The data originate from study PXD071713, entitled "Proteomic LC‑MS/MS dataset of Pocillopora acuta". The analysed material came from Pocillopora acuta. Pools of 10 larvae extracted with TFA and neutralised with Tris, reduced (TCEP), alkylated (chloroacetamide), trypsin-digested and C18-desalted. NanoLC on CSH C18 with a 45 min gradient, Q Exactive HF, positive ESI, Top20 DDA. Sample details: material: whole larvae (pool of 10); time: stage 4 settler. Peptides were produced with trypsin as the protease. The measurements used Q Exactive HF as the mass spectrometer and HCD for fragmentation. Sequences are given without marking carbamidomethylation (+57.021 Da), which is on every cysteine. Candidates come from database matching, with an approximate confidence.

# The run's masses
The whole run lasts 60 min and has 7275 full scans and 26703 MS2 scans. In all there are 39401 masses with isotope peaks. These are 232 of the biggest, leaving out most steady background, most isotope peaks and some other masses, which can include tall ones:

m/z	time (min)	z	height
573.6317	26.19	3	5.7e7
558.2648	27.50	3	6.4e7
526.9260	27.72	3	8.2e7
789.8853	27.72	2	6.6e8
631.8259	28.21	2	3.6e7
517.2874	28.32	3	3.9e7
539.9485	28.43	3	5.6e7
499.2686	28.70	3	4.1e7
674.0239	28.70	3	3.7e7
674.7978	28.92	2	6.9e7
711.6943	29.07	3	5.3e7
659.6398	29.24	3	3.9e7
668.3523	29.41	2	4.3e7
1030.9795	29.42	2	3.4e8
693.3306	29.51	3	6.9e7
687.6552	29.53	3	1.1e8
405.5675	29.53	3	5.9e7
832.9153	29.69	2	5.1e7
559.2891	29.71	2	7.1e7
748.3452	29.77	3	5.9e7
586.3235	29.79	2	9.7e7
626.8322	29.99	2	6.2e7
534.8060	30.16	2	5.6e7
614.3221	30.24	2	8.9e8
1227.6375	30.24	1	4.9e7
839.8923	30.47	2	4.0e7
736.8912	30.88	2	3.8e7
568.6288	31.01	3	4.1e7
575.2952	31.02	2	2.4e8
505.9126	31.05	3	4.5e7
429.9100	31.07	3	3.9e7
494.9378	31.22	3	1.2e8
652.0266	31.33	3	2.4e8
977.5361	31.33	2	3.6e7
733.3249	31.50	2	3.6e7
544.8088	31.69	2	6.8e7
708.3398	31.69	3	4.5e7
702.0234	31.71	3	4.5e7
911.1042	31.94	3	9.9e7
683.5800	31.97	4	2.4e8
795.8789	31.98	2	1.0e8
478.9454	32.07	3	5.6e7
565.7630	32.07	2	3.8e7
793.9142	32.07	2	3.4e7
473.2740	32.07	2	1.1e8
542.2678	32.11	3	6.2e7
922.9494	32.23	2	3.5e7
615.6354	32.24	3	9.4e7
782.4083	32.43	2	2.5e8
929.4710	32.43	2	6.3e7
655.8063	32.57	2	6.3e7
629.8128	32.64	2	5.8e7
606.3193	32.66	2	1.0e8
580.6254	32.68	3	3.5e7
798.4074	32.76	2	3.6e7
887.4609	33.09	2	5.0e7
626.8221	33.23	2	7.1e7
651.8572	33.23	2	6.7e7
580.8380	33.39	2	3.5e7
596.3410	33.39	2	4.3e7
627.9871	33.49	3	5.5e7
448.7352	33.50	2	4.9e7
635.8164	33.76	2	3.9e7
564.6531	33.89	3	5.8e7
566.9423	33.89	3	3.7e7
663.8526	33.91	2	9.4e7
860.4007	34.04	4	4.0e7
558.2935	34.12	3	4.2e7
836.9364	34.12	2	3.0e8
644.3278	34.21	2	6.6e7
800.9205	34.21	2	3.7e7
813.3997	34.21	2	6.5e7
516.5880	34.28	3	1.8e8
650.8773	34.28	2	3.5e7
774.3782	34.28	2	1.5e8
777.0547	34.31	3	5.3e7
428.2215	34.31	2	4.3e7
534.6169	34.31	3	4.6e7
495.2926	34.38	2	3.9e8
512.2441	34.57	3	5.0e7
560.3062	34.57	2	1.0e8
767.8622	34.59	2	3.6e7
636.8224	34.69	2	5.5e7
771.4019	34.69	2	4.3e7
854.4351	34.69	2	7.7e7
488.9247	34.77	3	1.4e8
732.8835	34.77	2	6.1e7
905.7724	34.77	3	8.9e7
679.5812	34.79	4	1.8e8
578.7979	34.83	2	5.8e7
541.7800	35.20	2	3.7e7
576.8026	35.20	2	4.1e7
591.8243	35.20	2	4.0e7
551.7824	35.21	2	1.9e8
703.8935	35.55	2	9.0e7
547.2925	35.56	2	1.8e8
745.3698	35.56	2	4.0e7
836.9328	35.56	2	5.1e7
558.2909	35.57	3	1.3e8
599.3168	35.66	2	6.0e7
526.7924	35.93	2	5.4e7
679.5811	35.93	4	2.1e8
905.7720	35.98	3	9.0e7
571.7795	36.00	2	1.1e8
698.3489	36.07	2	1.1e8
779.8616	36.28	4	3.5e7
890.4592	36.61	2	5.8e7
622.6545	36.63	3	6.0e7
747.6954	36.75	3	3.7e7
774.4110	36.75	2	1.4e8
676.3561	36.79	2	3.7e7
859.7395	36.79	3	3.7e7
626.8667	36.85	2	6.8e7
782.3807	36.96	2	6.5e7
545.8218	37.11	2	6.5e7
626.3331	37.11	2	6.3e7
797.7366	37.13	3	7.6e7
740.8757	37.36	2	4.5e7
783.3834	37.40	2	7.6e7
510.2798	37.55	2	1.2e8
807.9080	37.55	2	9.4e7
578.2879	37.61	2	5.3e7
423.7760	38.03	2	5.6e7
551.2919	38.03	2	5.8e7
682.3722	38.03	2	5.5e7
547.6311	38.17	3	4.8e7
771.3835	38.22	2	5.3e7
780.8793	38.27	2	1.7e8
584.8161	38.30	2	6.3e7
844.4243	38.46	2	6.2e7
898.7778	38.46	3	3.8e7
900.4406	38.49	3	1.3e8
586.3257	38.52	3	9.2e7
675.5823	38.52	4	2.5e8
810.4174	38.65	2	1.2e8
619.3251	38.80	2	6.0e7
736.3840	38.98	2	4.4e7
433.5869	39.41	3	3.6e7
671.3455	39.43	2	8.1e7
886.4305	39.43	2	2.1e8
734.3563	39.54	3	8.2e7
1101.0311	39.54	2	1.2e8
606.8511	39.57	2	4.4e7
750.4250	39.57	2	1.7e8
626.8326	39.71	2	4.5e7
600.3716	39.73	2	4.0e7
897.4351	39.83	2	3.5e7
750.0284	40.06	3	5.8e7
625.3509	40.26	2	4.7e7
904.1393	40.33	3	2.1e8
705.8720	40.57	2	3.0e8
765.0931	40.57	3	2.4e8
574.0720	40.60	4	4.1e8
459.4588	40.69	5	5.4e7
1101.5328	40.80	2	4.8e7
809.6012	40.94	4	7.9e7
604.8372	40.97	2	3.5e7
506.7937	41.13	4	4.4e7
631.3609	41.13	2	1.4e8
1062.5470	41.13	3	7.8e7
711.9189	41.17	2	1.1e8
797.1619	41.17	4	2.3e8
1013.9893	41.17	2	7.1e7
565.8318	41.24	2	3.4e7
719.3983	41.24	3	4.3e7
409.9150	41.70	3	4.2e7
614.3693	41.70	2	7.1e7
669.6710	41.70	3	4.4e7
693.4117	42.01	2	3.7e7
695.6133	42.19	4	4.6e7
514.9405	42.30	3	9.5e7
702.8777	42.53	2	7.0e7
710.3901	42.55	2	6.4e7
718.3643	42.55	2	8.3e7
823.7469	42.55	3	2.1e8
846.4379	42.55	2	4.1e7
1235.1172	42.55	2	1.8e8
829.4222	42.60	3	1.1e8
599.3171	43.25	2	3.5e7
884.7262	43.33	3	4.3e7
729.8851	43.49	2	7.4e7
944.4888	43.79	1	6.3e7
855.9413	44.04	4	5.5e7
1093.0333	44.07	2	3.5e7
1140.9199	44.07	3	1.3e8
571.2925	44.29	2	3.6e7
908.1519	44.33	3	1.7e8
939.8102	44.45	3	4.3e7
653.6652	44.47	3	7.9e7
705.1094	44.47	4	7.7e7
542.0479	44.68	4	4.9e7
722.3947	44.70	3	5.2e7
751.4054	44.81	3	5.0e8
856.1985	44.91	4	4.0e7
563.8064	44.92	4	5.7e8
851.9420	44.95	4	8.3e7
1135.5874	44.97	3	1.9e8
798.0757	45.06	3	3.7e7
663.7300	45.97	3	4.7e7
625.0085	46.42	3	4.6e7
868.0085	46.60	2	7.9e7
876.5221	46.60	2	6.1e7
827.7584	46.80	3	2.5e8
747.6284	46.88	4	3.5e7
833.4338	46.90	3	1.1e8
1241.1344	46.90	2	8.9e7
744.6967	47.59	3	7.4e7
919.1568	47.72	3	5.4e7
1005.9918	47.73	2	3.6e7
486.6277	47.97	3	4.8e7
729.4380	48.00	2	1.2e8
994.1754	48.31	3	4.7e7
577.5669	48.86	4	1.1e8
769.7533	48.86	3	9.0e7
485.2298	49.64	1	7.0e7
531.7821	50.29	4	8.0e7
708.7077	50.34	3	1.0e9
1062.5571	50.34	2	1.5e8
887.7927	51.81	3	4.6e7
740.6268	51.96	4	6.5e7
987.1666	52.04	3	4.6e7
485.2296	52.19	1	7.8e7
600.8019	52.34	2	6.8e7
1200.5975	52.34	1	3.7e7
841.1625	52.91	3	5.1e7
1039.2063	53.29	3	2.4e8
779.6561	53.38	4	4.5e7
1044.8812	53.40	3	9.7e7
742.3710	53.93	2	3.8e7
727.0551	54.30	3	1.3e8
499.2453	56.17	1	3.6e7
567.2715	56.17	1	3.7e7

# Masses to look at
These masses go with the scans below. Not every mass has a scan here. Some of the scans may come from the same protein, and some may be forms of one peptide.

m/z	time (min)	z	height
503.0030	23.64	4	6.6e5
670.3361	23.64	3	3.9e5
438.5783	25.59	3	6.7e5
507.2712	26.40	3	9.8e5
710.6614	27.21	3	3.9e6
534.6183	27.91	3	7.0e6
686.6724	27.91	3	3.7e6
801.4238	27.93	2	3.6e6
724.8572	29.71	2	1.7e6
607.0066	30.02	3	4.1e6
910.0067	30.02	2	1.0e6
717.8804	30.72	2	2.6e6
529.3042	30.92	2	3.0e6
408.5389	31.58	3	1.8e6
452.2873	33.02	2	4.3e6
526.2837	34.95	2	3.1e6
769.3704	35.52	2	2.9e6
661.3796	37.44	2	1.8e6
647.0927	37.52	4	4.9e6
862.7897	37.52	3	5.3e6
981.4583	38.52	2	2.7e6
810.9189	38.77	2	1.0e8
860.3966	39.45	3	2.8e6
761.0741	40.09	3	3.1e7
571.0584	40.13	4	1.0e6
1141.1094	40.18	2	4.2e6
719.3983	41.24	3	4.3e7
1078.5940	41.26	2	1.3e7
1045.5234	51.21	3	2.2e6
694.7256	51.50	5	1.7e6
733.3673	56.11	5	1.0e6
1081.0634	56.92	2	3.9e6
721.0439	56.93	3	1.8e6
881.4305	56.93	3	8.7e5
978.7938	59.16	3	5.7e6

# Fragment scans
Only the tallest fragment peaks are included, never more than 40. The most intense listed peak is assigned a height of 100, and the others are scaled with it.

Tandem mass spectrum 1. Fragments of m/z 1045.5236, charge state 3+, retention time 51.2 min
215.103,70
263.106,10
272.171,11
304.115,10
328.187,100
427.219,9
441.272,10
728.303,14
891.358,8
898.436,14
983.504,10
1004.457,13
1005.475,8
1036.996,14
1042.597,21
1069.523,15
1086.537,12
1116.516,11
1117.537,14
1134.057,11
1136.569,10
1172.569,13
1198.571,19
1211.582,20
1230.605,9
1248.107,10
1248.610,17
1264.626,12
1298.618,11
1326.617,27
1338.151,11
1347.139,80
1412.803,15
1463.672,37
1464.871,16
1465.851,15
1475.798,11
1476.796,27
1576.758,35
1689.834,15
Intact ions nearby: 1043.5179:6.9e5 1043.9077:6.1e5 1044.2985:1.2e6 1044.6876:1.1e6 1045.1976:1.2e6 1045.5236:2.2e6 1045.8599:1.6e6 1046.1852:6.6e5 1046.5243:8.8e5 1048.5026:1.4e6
Leading candidate: DVLLPTVEEGDYLILHDCGANSLSLFSR selected as M+1
How sure: 0.99
Ions assigned: b3 328.187, y24++ 1347.139, b2 215.103, y13 1463.672, y14 1576.758, y12 1326.617, y11 1211.582, y21++ 1198.571, y22++ isotope 1248.610, y15 1689.834, y19++ 1069.523, y20++ 1134.057, y23++ 1298.618, y24-H2O++ 1338.151, y22++ 1248.107, b4 441.272, y17++ 983.504, internal-PTVE 427.219

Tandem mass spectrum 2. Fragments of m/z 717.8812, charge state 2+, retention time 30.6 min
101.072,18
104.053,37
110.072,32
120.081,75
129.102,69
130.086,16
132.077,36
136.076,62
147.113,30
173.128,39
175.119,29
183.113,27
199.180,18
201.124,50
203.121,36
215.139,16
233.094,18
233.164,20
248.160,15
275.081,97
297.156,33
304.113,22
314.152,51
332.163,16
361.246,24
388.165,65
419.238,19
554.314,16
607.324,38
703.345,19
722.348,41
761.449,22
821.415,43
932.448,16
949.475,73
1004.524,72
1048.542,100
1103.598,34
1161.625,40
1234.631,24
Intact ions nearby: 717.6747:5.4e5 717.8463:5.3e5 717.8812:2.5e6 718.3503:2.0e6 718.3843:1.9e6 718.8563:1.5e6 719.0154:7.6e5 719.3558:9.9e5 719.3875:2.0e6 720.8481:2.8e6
Leading candidate: VTMVDQTDAILTK
How sure: 0.99
Ions assigned: y9 1004.524, y1-H2O 129.102, b3-H2O 314.152, b2 201.124, a2 173.128, imm M 104.053, y10 1103.598, y1 147.113, b2-H2O 183.113, y3 361.246, y11 1234.631, y7 761.449, imm Q 101.072, b3 332.163, y1-NH3 130.086, y2 248.160
Probable co-eluting peptide: NCIVQVDSTPFR, 2+, precursor 718.35. Ions: y1 175.119, b2 275.081, b3 388.165, y3 419.238, y5 607.324, y6 722.348, y7 821.415, y8 949.475, y9 1048.542, y10 1161.625

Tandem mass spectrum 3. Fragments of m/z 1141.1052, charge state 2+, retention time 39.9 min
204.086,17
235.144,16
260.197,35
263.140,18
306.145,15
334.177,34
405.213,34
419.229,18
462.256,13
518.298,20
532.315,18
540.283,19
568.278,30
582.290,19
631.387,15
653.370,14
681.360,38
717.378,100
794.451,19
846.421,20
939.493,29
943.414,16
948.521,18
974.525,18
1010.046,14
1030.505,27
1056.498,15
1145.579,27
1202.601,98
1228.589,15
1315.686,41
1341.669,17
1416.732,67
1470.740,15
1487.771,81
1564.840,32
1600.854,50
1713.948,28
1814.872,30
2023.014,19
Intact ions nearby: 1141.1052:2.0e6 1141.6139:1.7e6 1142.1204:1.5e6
Leading candidate: YVAAYLLATLGGNKEPSASDIK
How sure: 0.99
Ions assigned: y7 717.378, y12 1202.601, y15 1487.771, y14 1416.732, y16 1600.854, y13 1315.686, b6 681.360, y2 260.197, b3 334.177, b4 405.213, b15 1564.840, b5 568.278, y17 1713.948, y11 1145.579, y8 846.421, a5 540.283, b7 794.451, b2 263.140, internal-AAYL 419.229, b9-H2O 948.521, y9 974.525, a2 235.144, internal-AAY 306.145, y15-NH3 1470.740, a6 653.370, y20++ 1010.046, y4 462.256

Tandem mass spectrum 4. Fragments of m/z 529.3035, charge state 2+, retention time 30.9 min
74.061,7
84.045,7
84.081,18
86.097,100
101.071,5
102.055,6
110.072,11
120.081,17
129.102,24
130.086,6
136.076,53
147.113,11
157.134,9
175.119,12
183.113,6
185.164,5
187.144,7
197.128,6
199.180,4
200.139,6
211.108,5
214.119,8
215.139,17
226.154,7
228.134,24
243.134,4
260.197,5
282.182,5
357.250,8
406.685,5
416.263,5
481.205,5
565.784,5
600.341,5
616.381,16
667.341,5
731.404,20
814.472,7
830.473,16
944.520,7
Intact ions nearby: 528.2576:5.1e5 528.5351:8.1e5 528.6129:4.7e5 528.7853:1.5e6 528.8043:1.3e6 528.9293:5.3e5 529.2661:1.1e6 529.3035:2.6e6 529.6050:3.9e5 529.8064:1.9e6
Leading candidate: LNVDSIIQR
How sure: 0.99
Ions assigned: imm L/I 86.097, b2 228.134, y6 731.404, y7 830.473, y5 616.381, y1 175.119, internal-NV 214.119, imm Q-NH3 84.045, y8 944.520, a2 200.139, y3 416.263, b2-NH3 211.108, imm Q 101.071

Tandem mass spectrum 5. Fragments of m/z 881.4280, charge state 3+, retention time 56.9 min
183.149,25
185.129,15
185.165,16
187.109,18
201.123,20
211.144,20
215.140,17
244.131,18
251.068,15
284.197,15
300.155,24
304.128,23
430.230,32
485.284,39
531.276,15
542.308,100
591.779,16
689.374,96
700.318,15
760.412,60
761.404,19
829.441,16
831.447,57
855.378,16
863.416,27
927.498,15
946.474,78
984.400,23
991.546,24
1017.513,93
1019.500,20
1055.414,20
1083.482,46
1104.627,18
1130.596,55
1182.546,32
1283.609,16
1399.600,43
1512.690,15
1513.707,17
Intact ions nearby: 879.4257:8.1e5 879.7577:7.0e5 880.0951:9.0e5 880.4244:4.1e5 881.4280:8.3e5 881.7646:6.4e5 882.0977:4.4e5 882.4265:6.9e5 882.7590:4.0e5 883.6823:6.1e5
Leading candidate: GYGLAM(ox)M(ox)VEVVCGILADAAFGPNVR
How sure: 0.99
Ions assigned: y5 542.308, y6 689.374, y10 1017.513, y9 946.474, y7 760.412, y8 831.447, y11 1130.596, b10 1083.482, b13 1399.600, y4 485.284, b11 1182.546, internal-LAD 300.155, b8 855.378, b14 1512.690, internal-GIL 284.197, internal-LA 185.129

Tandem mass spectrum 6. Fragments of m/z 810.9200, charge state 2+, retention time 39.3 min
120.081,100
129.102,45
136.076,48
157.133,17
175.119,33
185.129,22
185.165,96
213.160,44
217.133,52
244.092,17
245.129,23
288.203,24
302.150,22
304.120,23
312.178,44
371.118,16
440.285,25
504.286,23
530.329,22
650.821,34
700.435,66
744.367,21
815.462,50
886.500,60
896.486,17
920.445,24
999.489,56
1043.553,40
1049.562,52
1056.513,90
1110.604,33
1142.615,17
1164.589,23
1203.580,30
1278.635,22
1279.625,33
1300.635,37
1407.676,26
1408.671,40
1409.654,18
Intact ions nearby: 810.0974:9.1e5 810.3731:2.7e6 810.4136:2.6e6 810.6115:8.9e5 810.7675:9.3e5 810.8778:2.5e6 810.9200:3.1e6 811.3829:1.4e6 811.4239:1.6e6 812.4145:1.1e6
Leading candidate: FGGLHFFNPVPLM(ox)K selected as M+1
How sure: 0.45
Other possibilities: anything else (prob. 0.55)
Ions assigned: imm F 120.081, b9-H2O 999.489, y1-H2O 129.102, y4-CH4SO 440.285, b8 920.445, y4 504.286

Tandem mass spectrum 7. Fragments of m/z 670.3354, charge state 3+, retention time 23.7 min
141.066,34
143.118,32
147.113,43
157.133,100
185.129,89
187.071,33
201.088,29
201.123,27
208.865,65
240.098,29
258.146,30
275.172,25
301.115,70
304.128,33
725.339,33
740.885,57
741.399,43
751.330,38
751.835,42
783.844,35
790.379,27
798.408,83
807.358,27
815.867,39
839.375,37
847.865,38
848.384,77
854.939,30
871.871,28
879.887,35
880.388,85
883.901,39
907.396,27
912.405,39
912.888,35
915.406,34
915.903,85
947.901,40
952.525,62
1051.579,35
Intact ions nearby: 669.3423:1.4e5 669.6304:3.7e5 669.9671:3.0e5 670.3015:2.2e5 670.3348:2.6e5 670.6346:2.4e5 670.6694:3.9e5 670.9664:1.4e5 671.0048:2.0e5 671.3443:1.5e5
Leading candidate: ADNLDGEDKVAQEIHVQK
How sure: 0.90
Ions assigned: y14++ 798.408, b3 301.115, y8 952.525, y13++ 740.885, y1 147.113, y9 1051.579, b2 187.071, y15++ 854.939, y2-NH3 258.146, y2 275.172

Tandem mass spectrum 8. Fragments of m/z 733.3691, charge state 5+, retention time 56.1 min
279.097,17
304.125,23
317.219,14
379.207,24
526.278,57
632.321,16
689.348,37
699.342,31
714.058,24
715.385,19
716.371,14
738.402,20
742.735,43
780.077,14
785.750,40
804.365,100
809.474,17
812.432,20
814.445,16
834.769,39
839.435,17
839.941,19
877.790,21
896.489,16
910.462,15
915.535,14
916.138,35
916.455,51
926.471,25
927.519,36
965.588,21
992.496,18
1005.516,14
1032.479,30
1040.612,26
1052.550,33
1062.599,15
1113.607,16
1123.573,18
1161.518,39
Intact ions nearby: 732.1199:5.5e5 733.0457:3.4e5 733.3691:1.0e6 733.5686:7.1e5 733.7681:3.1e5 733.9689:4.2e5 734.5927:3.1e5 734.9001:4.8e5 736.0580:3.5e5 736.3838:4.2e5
Leading candidate: HAGLFYDLDEFESGLDRAEEAFGKDVLHAIAVK
How sure: 0.90
Ions assigned: b7 804.365, b5 526.278, p++++ 916.455, y21+++ 742.735, y22+++ 785.750, b10 1161.518, y23+++ 834.769, b6 689.348, y17++ 927.519, y25+++ 916.138, b9 1032.479, b4 379.207, y9 965.588, y24+++ 877.790, internal-YD 279.097, y21++ 1113.607, y3 317.219

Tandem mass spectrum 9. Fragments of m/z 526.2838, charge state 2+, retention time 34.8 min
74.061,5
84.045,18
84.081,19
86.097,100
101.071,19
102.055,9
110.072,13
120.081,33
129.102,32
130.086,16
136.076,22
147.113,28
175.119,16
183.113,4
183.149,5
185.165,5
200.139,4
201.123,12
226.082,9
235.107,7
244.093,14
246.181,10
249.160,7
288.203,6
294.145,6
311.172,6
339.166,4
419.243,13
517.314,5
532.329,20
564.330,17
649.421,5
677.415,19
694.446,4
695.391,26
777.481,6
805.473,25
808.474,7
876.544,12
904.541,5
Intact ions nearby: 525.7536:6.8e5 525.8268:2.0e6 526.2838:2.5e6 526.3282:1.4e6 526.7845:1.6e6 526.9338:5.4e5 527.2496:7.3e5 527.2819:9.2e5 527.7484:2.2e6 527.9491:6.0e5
Leading candidate: ENIYIMLR
How sure: 0.99
Ions assigned: imm L/I 86.097, y5 695.391, imm Y 136.076, y4 532.329, imm E-H2O 84.045, y1 175.119, b2 244.093, y3 419.243, b2-H2O 226.082, a1 102.055, y6 808.474, y2 288.203, b3-H2O 339.166

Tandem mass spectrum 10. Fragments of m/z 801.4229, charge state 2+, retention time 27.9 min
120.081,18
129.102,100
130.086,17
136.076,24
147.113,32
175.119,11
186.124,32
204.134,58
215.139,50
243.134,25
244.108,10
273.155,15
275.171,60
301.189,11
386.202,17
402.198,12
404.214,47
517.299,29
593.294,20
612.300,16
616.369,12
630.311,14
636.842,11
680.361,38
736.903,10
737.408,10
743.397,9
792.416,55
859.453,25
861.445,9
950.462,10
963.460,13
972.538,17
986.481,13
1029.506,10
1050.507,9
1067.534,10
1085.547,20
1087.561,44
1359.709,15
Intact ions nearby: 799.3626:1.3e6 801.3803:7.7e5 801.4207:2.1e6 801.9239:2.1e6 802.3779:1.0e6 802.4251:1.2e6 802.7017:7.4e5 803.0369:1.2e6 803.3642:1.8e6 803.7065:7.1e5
Leading candidate: ELSGKDINEVIEAGK
How sure: 0.99
Ions assigned: y1-H2O 129.102, y3 275.171, y2 204.134, p-H2O++ 792.416, a2 215.139, y4 404.214, y10 1087.561, y13++ 680.361, y1 147.113, y2-H2O 186.124, y5 517.299, b2 243.134, y8 859.453, b10 1085.547, y4-H2O 386.202, y9 972.538, y1-NH3 130.086, b6-H2O 612.300, y13 1359.709, internal-SGK 273.155, b6 630.311, b9 986.481, y6 616.369, y12++ 636.842, b10-H2O 1067.534, y14++ isotope 737.408, y14++ 736.903, b7 743.397

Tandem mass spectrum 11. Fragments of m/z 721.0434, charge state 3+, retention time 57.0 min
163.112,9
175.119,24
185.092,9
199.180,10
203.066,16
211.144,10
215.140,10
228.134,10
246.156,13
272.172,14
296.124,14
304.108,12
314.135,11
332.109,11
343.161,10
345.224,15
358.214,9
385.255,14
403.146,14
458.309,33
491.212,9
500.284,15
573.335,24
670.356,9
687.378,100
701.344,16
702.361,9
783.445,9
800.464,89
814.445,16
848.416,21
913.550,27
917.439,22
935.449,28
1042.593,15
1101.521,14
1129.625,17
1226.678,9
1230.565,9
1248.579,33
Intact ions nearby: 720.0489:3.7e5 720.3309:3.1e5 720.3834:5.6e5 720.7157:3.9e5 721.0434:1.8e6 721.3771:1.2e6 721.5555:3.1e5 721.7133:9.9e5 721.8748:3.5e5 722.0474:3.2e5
Leading candidate: YPTEPLFSPSEILNDLVAR
How sure: 0.98
Ions assigned: y6 687.378, y7 800.464, b11 1248.579, y4 458.309, b8 935.449, y8 913.550, y1 175.119, y5 573.335, b8-H2O 917.439, b7 848.416, y10 1129.625, b6 701.344, y3 345.224, y9 1042.593, internal-PSE-H2O 296.124, b10-H2O 1101.521, y2 246.156, internal-PSE 314.135, internal-PL 211.144, internal-LND 343.161, internal-LN 228.134, internal-PLF 358.214, y7-NH3 783.445, y6-NH3 670.356, b4 491.212, b11-H2O 1230.565, internal-SP 185.092, y11 1226.678

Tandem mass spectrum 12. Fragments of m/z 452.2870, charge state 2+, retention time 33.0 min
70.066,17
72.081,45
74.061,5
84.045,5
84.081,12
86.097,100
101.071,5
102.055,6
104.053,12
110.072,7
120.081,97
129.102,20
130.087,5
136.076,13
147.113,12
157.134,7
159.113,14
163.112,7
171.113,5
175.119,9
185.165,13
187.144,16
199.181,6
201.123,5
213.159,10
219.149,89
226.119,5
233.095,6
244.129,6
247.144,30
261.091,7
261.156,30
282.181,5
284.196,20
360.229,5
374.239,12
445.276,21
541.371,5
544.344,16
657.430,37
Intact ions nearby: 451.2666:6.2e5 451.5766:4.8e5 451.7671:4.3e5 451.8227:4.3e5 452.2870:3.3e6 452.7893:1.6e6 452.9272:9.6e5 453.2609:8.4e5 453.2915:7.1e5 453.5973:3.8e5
Leading candidate: FVLVAINK
How sure: 0.99
Ions assigned: imm L/I 86.097, imm F 120.081, a2 219.149, imm V 72.081, y6 657.430, b2 247.144, y2 261.156, y4 445.276, y1-H2O 129.102, internal-LVA 284.196, y5 544.344, internal-VL-CO 185.165, imm K-NH3 84.081, y1 147.113, y3 374.239, internal-VL 213.159, y2-NH3 244.129, y1-NH3 130.087, internal-VA 171.113, b3 360.229

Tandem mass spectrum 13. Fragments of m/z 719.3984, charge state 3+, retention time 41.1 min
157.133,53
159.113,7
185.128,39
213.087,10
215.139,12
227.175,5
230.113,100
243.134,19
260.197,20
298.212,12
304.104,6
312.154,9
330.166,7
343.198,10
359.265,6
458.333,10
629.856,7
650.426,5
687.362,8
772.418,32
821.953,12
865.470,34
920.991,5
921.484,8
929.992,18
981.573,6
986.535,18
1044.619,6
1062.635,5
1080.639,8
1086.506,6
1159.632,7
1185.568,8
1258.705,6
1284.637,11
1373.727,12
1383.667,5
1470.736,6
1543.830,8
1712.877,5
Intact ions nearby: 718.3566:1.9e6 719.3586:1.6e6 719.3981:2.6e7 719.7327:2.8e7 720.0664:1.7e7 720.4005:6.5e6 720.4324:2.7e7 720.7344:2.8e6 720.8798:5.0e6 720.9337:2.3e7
Leading candidate: AILESVGIDVDSDRLDVVIK
How sure: 0.99
Ions assigned: a2 157.133, b2 185.128, y16++ 865.470, y14++ 772.418, y2 260.197, internal-LE 243.134, y18++ 986.535, y17++ 929.992, y12 1373.727, y15++ 821.953, internal-LE-CO 215.139, b3 298.212, y4 458.333, internal-LES-H2O 312.154, y14 1543.830, y12++ 687.362, y17-NH3++ 921.484, y10 1159.632, internal-LES 330.166, y11++ 629.856, y11 1258.705, b14 1470.736, y3 359.265, y17-H2O++ 920.991, internal-IL 227.175

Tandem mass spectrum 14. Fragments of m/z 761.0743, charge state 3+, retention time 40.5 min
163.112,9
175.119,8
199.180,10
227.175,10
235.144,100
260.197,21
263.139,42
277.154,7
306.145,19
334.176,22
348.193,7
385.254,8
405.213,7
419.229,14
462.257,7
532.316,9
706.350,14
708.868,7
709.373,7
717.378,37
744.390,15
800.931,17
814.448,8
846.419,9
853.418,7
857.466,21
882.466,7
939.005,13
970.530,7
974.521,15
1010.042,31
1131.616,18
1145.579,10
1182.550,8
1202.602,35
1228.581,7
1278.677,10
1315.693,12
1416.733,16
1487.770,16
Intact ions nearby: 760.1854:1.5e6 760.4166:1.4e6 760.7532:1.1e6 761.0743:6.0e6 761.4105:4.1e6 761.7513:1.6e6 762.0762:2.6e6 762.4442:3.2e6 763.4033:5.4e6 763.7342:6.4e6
Same neutral mass as scan 3, in a different charge state. Shared peaks include scan 3's y8, y9, y11, y12, y13, y14, y15 and y20++.
Leading candidate: YVAAYLLATLGGNKEPSASDIK
How sure: 0.99
Ions assigned: a2 235.144, b2 263.139, y7 717.378, y12 1202.602, y20++ 1010.042, b3 334.176, y17++ 857.466, y2 260.197, internal-AAY 306.145, y16++ 800.931, y14 1416.733, y15 1487.770, y15++ 744.390, y9 974.521, internal-AAYL 419.229, y18++ 939.005, y13 1315.693, internal-LL-CO 199.180, internal-LL 227.175, y11 1145.579, y8 846.419, y14++ isotope 709.373, b4 405.213, internal-AYL 348.193, y14++ 708.868, y4 462.257, internal-YL 277.154

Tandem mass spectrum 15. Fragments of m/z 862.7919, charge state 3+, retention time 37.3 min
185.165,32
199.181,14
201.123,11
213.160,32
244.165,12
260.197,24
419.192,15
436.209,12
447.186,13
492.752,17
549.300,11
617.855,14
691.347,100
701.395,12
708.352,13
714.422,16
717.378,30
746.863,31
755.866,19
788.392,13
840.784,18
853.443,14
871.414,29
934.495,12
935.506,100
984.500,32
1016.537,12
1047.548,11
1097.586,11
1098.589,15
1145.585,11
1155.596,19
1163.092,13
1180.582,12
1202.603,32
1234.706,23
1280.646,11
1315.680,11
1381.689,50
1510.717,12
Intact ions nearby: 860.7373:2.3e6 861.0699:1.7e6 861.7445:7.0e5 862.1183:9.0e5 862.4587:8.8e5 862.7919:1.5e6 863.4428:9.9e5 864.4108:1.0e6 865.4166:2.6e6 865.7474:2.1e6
Leading candidate: M(ox)RYVAAYLLATLGGNKEPSASDIK selected as M+2
How sure: 0.90
Ions assigned: y12 1202.603, b8 984.500, y7 717.378, b7 871.414, y2 260.197, p-CH4SO+++ 840.784, b8++ 492.752, b9 isotope 1098.589, b22++ 1163.092, b6 708.352, b17++ 934.495, b7++ 436.209, b9++ 549.300, y13 1315.680, b9 1097.586, y11 1145.585

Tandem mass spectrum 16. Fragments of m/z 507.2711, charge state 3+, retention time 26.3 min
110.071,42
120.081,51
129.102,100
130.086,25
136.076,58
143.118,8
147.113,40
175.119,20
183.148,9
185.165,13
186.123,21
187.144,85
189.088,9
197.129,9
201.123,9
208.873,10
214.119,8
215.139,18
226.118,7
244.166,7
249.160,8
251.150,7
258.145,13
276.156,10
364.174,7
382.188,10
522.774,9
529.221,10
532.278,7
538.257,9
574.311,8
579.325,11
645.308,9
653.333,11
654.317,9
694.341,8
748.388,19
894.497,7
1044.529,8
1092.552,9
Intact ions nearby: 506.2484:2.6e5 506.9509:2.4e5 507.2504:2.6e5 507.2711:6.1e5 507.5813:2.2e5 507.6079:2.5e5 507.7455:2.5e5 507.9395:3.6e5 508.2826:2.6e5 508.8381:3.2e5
Leading candidate: TINVESKPIFDEK
How sure: 0.99
Ions assigned: y1-H2O 129.102, a2 187.144, imm F 120.081, y1 147.113, y1-NH3 130.086, internal-NV-CO 186.123, y6 748.388, b2 215.139, y2-H2O 258.145, y11++ 653.333, y2 276.156, b2-H2O 197.129, y9 1092.552, y4 538.257, internal-NV 214.119

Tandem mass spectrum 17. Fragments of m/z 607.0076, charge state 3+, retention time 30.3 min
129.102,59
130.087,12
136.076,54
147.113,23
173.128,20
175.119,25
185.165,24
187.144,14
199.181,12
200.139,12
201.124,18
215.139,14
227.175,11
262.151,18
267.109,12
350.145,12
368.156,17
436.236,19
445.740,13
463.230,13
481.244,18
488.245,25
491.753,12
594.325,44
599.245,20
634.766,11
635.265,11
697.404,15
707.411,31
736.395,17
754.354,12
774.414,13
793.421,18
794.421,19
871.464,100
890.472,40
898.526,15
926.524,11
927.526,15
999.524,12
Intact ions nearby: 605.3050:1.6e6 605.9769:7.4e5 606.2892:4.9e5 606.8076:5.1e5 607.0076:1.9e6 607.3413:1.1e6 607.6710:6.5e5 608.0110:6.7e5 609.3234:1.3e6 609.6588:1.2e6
Leading candidate: (ac)-SHTILLIQPSAKPESR
How sure: 0.99
Ions assigned: y8 871.464, b5 594.325, b6 707.411, y4 488.245, y1 175.119, y8++ 436.236, y2 262.151, b4 481.244, b3 368.156, internal-TI 215.139, internal-TI-CO 187.144, y7 774.414, b4-H2O 463.230, b3-H2O 350.145, y9 999.524, b2 267.109, y9-NH3++ 491.753, internal-AK 200.139, internal-IL-CO 199.181, internal-IL 227.175

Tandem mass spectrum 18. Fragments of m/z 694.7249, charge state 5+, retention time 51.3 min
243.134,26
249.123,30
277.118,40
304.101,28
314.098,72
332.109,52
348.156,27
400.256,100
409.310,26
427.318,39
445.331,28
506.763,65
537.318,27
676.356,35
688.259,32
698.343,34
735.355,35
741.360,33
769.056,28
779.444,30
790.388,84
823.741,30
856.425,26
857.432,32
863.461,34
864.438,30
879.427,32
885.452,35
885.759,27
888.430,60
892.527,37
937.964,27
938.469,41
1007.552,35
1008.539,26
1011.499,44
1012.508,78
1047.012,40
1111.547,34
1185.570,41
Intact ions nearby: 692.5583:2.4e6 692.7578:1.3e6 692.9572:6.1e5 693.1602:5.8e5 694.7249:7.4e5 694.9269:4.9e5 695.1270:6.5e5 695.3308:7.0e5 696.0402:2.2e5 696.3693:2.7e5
Leading candidate: DSELNEQADVFEAFVHM(ox)AFEHDLLEHPGVK
How sure: 0.90
Ions assigned: y4 400.256, y20+++ 790.388, b3-H2O 314.098, y15++ 888.430, b3 332.109, y17++ 1011.499, y16++ isotope 938.469, internal-FE 277.118, y18++ 1047.012, y8 892.527, y9 1007.552, y19++ 1111.547, y18+++ 698.343, y19+++ 741.360, y15-H2O++ 879.427, y7 779.444, internal-FE-CO 249.123, y16++ 937.964, internal-FEA 348.156, y5 537.318, internal-EL 243.134

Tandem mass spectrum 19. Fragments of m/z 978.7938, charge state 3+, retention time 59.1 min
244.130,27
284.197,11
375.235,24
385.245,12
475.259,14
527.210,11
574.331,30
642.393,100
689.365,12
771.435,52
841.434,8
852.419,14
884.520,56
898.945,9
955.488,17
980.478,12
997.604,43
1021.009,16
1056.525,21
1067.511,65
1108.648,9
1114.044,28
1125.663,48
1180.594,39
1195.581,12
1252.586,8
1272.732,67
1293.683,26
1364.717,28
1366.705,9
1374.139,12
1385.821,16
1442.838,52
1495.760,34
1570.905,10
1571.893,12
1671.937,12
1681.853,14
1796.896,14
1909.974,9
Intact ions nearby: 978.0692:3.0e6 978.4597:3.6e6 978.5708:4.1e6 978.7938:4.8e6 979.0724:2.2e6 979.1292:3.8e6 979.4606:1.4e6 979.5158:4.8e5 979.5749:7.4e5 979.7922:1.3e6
Leading candidate: none found
Several fragments fit a peptide of similar m/z: GLITQGLFQLLEPAVSIR, 2+, precursor 978.07. Ions: b3 284.197, y3 375.235, b4 385.245, y6 642.393, y7 771.435, y8 884.520, y9 997.604, y10 1125.663, y11 1272.732, y12 1385.821, y13 1442.838, y14 1570.905, y15 1671.937

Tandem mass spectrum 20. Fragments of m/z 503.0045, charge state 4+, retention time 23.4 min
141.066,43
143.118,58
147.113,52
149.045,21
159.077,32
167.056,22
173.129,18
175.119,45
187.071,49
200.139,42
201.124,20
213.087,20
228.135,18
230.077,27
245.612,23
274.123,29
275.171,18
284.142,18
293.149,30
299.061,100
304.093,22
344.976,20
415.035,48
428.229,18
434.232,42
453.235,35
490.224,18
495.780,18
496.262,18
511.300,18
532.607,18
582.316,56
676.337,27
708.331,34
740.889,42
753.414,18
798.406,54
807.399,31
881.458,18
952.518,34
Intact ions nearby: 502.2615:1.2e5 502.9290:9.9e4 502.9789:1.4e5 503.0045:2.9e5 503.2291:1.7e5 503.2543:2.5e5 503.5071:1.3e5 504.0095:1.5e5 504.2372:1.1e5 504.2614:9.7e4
Same neutral mass as scan 7, in a different charge state and at about the same time. Shared peaks include that scan's b2, y1, y2, y8, y13++ and y14++.
Leading candidate: ADNLDGEDKVAQEIHVQK
How sure: 0.90
Ions assigned: y14++ 798.406, y1 147.113, b2 187.071, y13++ 740.889, y8 952.518, a2 159.077, y14+++ 532.607, y2 275.171, y4 511.300

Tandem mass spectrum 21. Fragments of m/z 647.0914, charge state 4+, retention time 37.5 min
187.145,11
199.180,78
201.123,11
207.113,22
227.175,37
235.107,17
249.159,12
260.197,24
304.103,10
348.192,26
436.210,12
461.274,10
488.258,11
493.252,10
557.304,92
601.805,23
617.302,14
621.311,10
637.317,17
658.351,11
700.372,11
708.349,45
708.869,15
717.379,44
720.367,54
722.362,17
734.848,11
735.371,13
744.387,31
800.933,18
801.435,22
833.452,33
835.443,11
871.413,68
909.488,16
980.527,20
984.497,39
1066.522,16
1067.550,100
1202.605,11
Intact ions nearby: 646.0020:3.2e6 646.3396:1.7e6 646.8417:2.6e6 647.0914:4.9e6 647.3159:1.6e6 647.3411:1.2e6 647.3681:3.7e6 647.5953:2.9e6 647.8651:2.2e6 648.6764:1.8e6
Leading candidate: M(ox)RYVAAYLLATLGGNKEPSASDIK selected as M+1
How sure: 0.90
Ions assigned: b7 871.413, b6 708.349, y7 717.379, b8 984.497, y15++ 744.387, internal-AYL 348.192, y2 260.197, y12++ 601.805, y16++ isotope 801.435, y16++ 800.933, b5 637.317, y14++ 708.869, b7++ 436.210, y13++ 658.351, y12 1202.605, internal-AYLL 461.274

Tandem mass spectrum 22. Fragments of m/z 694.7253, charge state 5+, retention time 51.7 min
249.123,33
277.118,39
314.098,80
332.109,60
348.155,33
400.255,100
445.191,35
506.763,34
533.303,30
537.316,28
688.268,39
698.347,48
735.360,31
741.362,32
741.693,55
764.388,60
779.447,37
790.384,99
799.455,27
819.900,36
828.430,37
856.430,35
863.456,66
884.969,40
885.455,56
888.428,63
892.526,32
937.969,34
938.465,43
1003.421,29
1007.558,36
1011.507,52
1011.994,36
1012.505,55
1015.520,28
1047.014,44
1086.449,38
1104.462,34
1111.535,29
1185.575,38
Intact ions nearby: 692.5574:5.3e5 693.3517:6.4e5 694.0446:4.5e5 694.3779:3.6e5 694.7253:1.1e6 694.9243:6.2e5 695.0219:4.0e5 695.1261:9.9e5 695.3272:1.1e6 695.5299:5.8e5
Same precursor as scan 18 and at about the same time. Recurring here: scan 18's y15++, y16++, y17++, y18++, y18+++, y19++, y19+++ and y20+++.
Leading candidate: DSELNEQADVFEAFVHM(ox)AFEHDLLEHPGVK
How sure: 0.99
Ions assigned: y4 400.255, y20+++ 790.384, b3-H2O 314.098, y15++ 888.428, b3 332.109, y19+++ isotope 741.693, y17++ 1011.507, y18+++ 698.347, y18++ 1047.014, y16++ isotope 938.465, b6 688.268, internal-FE 277.118, y7 779.447, y9 1007.558, y14++ 819.900, y15-CH4SO++ 856.430, b4 445.191, y16++ 937.969, internal-FEA 348.155, internal-FE-CO 249.123, y19+++ 741.362, y8 892.526, y19++ 1111.535, y5 537.316

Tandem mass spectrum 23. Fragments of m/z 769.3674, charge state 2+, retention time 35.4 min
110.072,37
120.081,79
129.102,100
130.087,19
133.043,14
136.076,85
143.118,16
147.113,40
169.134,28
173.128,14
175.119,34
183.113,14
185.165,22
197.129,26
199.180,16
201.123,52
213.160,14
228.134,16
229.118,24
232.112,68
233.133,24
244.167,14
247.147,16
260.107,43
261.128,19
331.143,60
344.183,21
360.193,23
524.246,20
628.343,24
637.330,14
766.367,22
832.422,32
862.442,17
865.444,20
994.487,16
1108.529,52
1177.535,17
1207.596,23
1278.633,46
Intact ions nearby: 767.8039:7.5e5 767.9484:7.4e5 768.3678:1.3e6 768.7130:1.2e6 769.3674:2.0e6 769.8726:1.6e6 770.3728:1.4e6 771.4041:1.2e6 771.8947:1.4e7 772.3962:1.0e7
Leading candidate: CVAVNEVESFVER
How sure: 0.99
Ions assigned: imm F 120.081, a2 232.112, b3 331.143, y9 1108.529, y11 1278.633, b2 260.107, y1 175.119, y10 1207.596, y6 766.367, y7 865.444, y8 994.487, y5 637.330, a1 133.043

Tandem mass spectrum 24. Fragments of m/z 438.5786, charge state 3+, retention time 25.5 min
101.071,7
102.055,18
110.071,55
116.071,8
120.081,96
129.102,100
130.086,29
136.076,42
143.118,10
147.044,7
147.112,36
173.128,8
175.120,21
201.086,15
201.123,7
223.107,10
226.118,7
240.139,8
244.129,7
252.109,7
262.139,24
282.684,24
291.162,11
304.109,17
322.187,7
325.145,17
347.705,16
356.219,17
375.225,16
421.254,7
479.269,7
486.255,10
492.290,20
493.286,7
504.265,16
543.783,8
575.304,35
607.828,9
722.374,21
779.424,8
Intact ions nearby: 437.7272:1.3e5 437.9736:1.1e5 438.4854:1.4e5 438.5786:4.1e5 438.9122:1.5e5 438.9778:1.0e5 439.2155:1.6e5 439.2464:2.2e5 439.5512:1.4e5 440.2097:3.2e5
Leading candidate: VKHNLFAELDK
How sure: 0.99
Ions assigned: y1-H2O 129.102, imm F 120.081, imm H 110.071, y1 147.112, y5 575.304, y1-NH3 130.086, y2 262.139, y6 722.374, imm E 102.055, y4 504.265, y3 375.225, internal-AE 201.086, y4-H2O 486.255, y10++ 607.828, b4++ 240.139, y9++ 543.783, internal-KHNL 493.286, b4 479.269, y2-H2O 244.129, internal-HN 252.109

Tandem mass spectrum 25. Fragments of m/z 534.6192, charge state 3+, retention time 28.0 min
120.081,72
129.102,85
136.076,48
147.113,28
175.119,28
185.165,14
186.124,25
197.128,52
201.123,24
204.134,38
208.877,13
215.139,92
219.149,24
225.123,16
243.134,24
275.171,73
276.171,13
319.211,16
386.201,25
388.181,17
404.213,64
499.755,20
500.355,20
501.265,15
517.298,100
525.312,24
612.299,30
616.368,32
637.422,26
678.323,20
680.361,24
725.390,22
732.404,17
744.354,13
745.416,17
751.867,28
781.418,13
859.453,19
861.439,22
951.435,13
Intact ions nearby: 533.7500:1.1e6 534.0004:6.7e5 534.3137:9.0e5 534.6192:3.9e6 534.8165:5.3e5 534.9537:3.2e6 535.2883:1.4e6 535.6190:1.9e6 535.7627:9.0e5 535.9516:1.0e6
Same neutral mass as scan 10, in a different charge state and at about the same time. The peaks in common include that scan's y1, y2, y3, y4, y5, y6, y8 and y13++.
Leading candidate: ELSGKDINEVIEAGK
How sure: 0.99
Ions assigned: y5 517.298, a2 215.139, y1-H2O 129.102, y3 275.171, y4 404.213, y2 204.134, y6 616.368, b6-H2O 612.299, y1 147.113, y4-H2O 386.201, y2-H2O 186.124, b2 243.134, y13++ 680.361, internal-LS 201.123, b7-H2O 725.390, y8 859.453, internal-SGKD 388.181, y7 745.416, b2-H2O 225.123

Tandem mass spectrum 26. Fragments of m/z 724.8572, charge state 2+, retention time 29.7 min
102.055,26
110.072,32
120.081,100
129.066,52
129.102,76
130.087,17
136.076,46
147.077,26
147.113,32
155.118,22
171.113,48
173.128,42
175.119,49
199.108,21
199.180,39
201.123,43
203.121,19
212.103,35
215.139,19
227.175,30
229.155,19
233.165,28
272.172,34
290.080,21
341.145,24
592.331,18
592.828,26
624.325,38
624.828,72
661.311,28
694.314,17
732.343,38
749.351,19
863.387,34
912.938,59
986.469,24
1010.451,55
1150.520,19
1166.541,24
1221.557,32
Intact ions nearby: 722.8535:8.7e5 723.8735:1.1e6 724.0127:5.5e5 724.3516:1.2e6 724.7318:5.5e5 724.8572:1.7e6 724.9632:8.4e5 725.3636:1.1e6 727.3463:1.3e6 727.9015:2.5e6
Leading candidate: LLANDNLNFEER selected as M+1
How sure: 0.60
Other possibilities: anything else (prob. 0.40)
Ions assigned: imm F 120.081, y1 175.119, a2 199.180, y10 1221.557, b2 227.175, imm E 102.055, y9 1150.520, y5 694.314

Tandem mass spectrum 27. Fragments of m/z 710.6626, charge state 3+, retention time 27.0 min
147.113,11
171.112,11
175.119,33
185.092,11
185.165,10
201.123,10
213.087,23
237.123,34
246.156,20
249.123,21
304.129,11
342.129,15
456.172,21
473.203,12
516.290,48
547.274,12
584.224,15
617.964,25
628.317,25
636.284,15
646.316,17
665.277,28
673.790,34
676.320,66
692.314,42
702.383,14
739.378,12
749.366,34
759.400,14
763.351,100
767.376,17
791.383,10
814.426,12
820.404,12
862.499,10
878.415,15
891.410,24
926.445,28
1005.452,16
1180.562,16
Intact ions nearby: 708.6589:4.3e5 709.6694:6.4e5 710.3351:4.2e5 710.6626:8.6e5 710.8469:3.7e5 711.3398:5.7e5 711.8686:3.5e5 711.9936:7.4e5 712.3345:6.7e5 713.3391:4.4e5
Leading candidate: not identified

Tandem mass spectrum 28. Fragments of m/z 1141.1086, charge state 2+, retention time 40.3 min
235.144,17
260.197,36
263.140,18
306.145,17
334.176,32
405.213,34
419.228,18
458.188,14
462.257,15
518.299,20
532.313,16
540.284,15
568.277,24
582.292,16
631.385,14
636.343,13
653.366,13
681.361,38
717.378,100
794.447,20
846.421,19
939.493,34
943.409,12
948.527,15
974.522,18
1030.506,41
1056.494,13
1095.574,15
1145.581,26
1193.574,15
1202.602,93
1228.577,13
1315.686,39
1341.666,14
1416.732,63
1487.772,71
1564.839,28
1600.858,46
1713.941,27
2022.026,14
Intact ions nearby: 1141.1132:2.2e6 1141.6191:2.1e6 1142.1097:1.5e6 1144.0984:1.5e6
The same neutral mass as scan 14, at another charge and at about the same time. Recurring here: scan 14's y7, y8, y9, y11, y12, y13, y14 and y15.
Leading candidate: YVAAYLLATLGGNKEPSASDIK
How sure: 0.99
Ions assigned: y7 717.378, y12 1202.602, y15 1487.772, y14 1416.732, y16 1600.858, y13 1315.686, b6 681.361, y2 260.197, b4 405.213, b3 334.176, b15 1564.839, y17 1713.941, y11 1145.581, b5 568.277, b7 794.447, y8 846.421, internal-AAYL 419.228, b2 263.140, y9 974.522, internal-AAY 306.145, a2 235.144, a5 540.284, y4 462.257, b9-H2O 948.527, internal-PSASD 458.188, b20 2022.026, a6 653.366

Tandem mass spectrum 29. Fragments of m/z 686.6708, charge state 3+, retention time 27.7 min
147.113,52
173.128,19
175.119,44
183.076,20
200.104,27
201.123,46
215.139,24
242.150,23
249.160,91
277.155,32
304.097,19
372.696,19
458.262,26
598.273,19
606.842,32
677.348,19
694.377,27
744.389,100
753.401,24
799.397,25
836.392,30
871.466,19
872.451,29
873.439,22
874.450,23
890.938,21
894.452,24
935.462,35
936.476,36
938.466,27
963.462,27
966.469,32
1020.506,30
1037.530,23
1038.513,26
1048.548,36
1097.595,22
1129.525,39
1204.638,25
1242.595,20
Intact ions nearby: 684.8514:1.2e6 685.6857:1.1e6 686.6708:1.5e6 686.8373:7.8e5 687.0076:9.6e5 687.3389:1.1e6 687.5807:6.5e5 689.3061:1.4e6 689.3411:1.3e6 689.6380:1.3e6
Leading candidate: AQEM(ox)IHALQFEPSNEAVK
How sure: 0.90
Ions assigned: y7 744.389, y1 147.113, y9 1020.506, b2 200.104, b9 1038.513, y8 isotope 874.450, y8 873.439, b2-NH3 183.076, y7++ 372.696

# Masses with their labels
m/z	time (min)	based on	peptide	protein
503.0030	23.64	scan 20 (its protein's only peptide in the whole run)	ADNLDGEDKVAQEIHVQK	Sodium/calcium exchanger membrane region domain-containing protein (A0A3M6U3W7) (rests on one peptide)
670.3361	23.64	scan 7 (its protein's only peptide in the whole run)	ADNLDGEDKVAQEIHVQK	Sodium/calcium exchanger membrane region domain-containing protein (A0A3M6U3W7) (rests on one peptide)
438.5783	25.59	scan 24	VKHNLFAELDK	Hydroxyacyl-coenzyme A dehydrogenase, mitochondrial (A0A3M6TGA8)
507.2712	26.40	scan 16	TINVESKPIFDEK	Uncharacterized protein (A0A3M6TP32)
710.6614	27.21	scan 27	unassigned	-
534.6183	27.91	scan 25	ELSGKDINEVIEAGK	Large ribosomal subunit protein P2 (A0A3M6UKY9)
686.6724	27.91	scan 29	AQEM(ox)IHALQFEPSNEAVK	Uncharacterized protein (A0AAU9WPE0)
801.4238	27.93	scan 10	ELSGKDINEVIEAGK	Large ribosomal subunit protein P2 (A0A3M6UKY9)
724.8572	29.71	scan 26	LLANDNLNFEER selected as M+1 (uncertain)	Uncharacterized protein (A0AAU9WPE0), if the peptide is right
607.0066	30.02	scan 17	(ac)-SHTILLIQPSAKPESR	Enhancer of rudimentary homolog (A0A3M6TRH9)
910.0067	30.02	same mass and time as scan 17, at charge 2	(ac)-SHTILLIQPSAKPESR	Enhancer of rudimentary homolog (A0A3M6TRH9)
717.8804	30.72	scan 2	VTMVDQTDAILTK	Hydroxyacyl-coenzyme A dehydrogenase, mitochondrial (A0A3M6TGA8)
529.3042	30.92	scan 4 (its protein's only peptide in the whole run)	LNVDSIIQR	Serine/threonine-protein phosphatase (A0A3M6UEC5) (rests on one peptide)
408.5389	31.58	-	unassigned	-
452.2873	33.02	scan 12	FVLVAINK	Uncharacterized protein (A0A3M6TP32)
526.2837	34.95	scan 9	ENIYIMLR	Enhancer of rudimentary homolog (A0A3M6TRH9)
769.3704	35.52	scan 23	CVAVNEVESFVER	Malate dehydrogenase (A0AAU9WII0)
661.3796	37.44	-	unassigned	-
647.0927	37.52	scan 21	M(ox)RYVAAYLLATLGGNKEPSASDIK selected as M+1	Large ribosomal subunit protein P2 (A0A3M6UKY9)
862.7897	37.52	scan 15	M(ox)RYVAAYLLATLGGNKEPSASDIK selected as M+2	Large ribosomal subunit protein P2 (A0A3M6UKY9)
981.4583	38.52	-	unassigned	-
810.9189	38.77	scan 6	FGGLHFFNPVPLM(ox)K selected as M+1 (only a guess)	Hydroxyacyl-coenzyme A dehydrogenase, mitochondrial (A0A3M6TGA8), if the peptide is right
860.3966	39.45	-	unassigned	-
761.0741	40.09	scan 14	YVAAYLLATLGGNKEPSASDIK	Large ribosomal subunit protein P2 (A0A3M6UKY9)
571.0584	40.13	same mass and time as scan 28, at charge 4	YVAAYLLATLGGNKEPSASDIK	Large ribosomal subunit protein P2 (A0A3M6UKY9)
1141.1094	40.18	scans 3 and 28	YVAAYLLATLGGNKEPSASDIK	Large ribosomal subunit protein P2 (A0A3M6UKY9)
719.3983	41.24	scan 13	AILESVGIDVDSDRLDVVIK	Large ribosomal subunit protein P2 (A0A3M6UKY9)
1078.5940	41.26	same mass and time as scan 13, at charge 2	AILESVGIDVDSDRLDVVIK	Large ribosomal subunit protein P2 (A0A3M6UKY9)
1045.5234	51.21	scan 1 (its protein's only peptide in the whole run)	DVLLPTVEEGDYLILHDCGANSLSLFSR selected as M+1	Orn/DAP/Arg decarboxylase 2 N-terminal domain-containing protein (A0A3M6UC58) (rests on one peptide)
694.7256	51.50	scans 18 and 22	DSELNEQADVFEAFVHM(ox)AFEHDLLEHPGVK	Uncharacterized protein (A0AAU9WPE0)
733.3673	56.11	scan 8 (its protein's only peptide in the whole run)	HAGLFYDLDEFESGLDRAEEAFGKDVLHAIAVK	Orn/DAP/Arg decarboxylase 2 N-terminal domain-containing protein (A0A3M6UC58) (rests on one peptide)
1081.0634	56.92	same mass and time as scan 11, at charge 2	YPTEPLFSPSEILNDLVAR	Hydroxyacyl-coenzyme A dehydrogenase, mitochondrial (A0A3M6TGA8)
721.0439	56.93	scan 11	YPTEPLFSPSEILNDLVAR	Hydroxyacyl-coenzyme A dehydrogenase, mitochondrial (A0A3M6TGA8)
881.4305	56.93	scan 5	GYGLAM(ox)M(ox)VEVVCGILADAAFGPNVR	Malate dehydrogenase (A0AAU9WII0)
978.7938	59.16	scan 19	unassigned	-

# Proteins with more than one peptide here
- Scans 1 and 8: 2 peptides of Orn/DAP/Arg decarboxylase 2 N-terminal domain-containing protein (pdam_00004637, A0A3M6UC58, Pocillopora damicornis). These scans cover residues 33-65 and 347-374 of its 412 residues.
- Scans 2, 11 and 24: 3 peptides of Hydroxyacyl-coenzyme A dehydrogenase, mitochondrial (pdam_00009464, A0A3M6TGA8, Pocillopora damicornis). These scans cover residues 69-81, 142-152 and 297-315 of its 330 residues. Scan 6 may belong here too.
- Scans 3, 10, 13, 14, 15, 21, 25 and 28: 4 peptides of Large ribosomal subunit protein P2 (pdam_00016913, A0A3M6UKY9, Pocillopora damicornis). These scans cover residues 1-59 of its 115 residues.
- Scans 5 and 23: 2 peptides of Malate dehydrogenase (PMEA_00006901, A0AAU9WII0, Pocillopora meandrina). These scans cover residues 33-45 and 265-289 of its 384 residues.
- Scans 9 and 17: 2 peptides of Enhancer of rudimentary homolog (pdam_00017582, A0A3M6TRH9, Pocillopora damicornis). These scans cover residues 2-17 and 90-97 of its 102 residues.
- Scans 12 and 16: 2 peptides of Uncharacterized protein (pdam_00001849, A0A3M6TP32, Pocillopora damicornis). These scans cover residues 391-403 and 651-658 of its 700 residues.
- Scans 18, 22 and 29: 2 peptides of Uncharacterized protein (PMEA_00009144, A0AAU9WPE0, Pocillopora meandrina). These scans cover residues 194-223 and 436-453 of its 748 residues. Scan 26 may belong here too.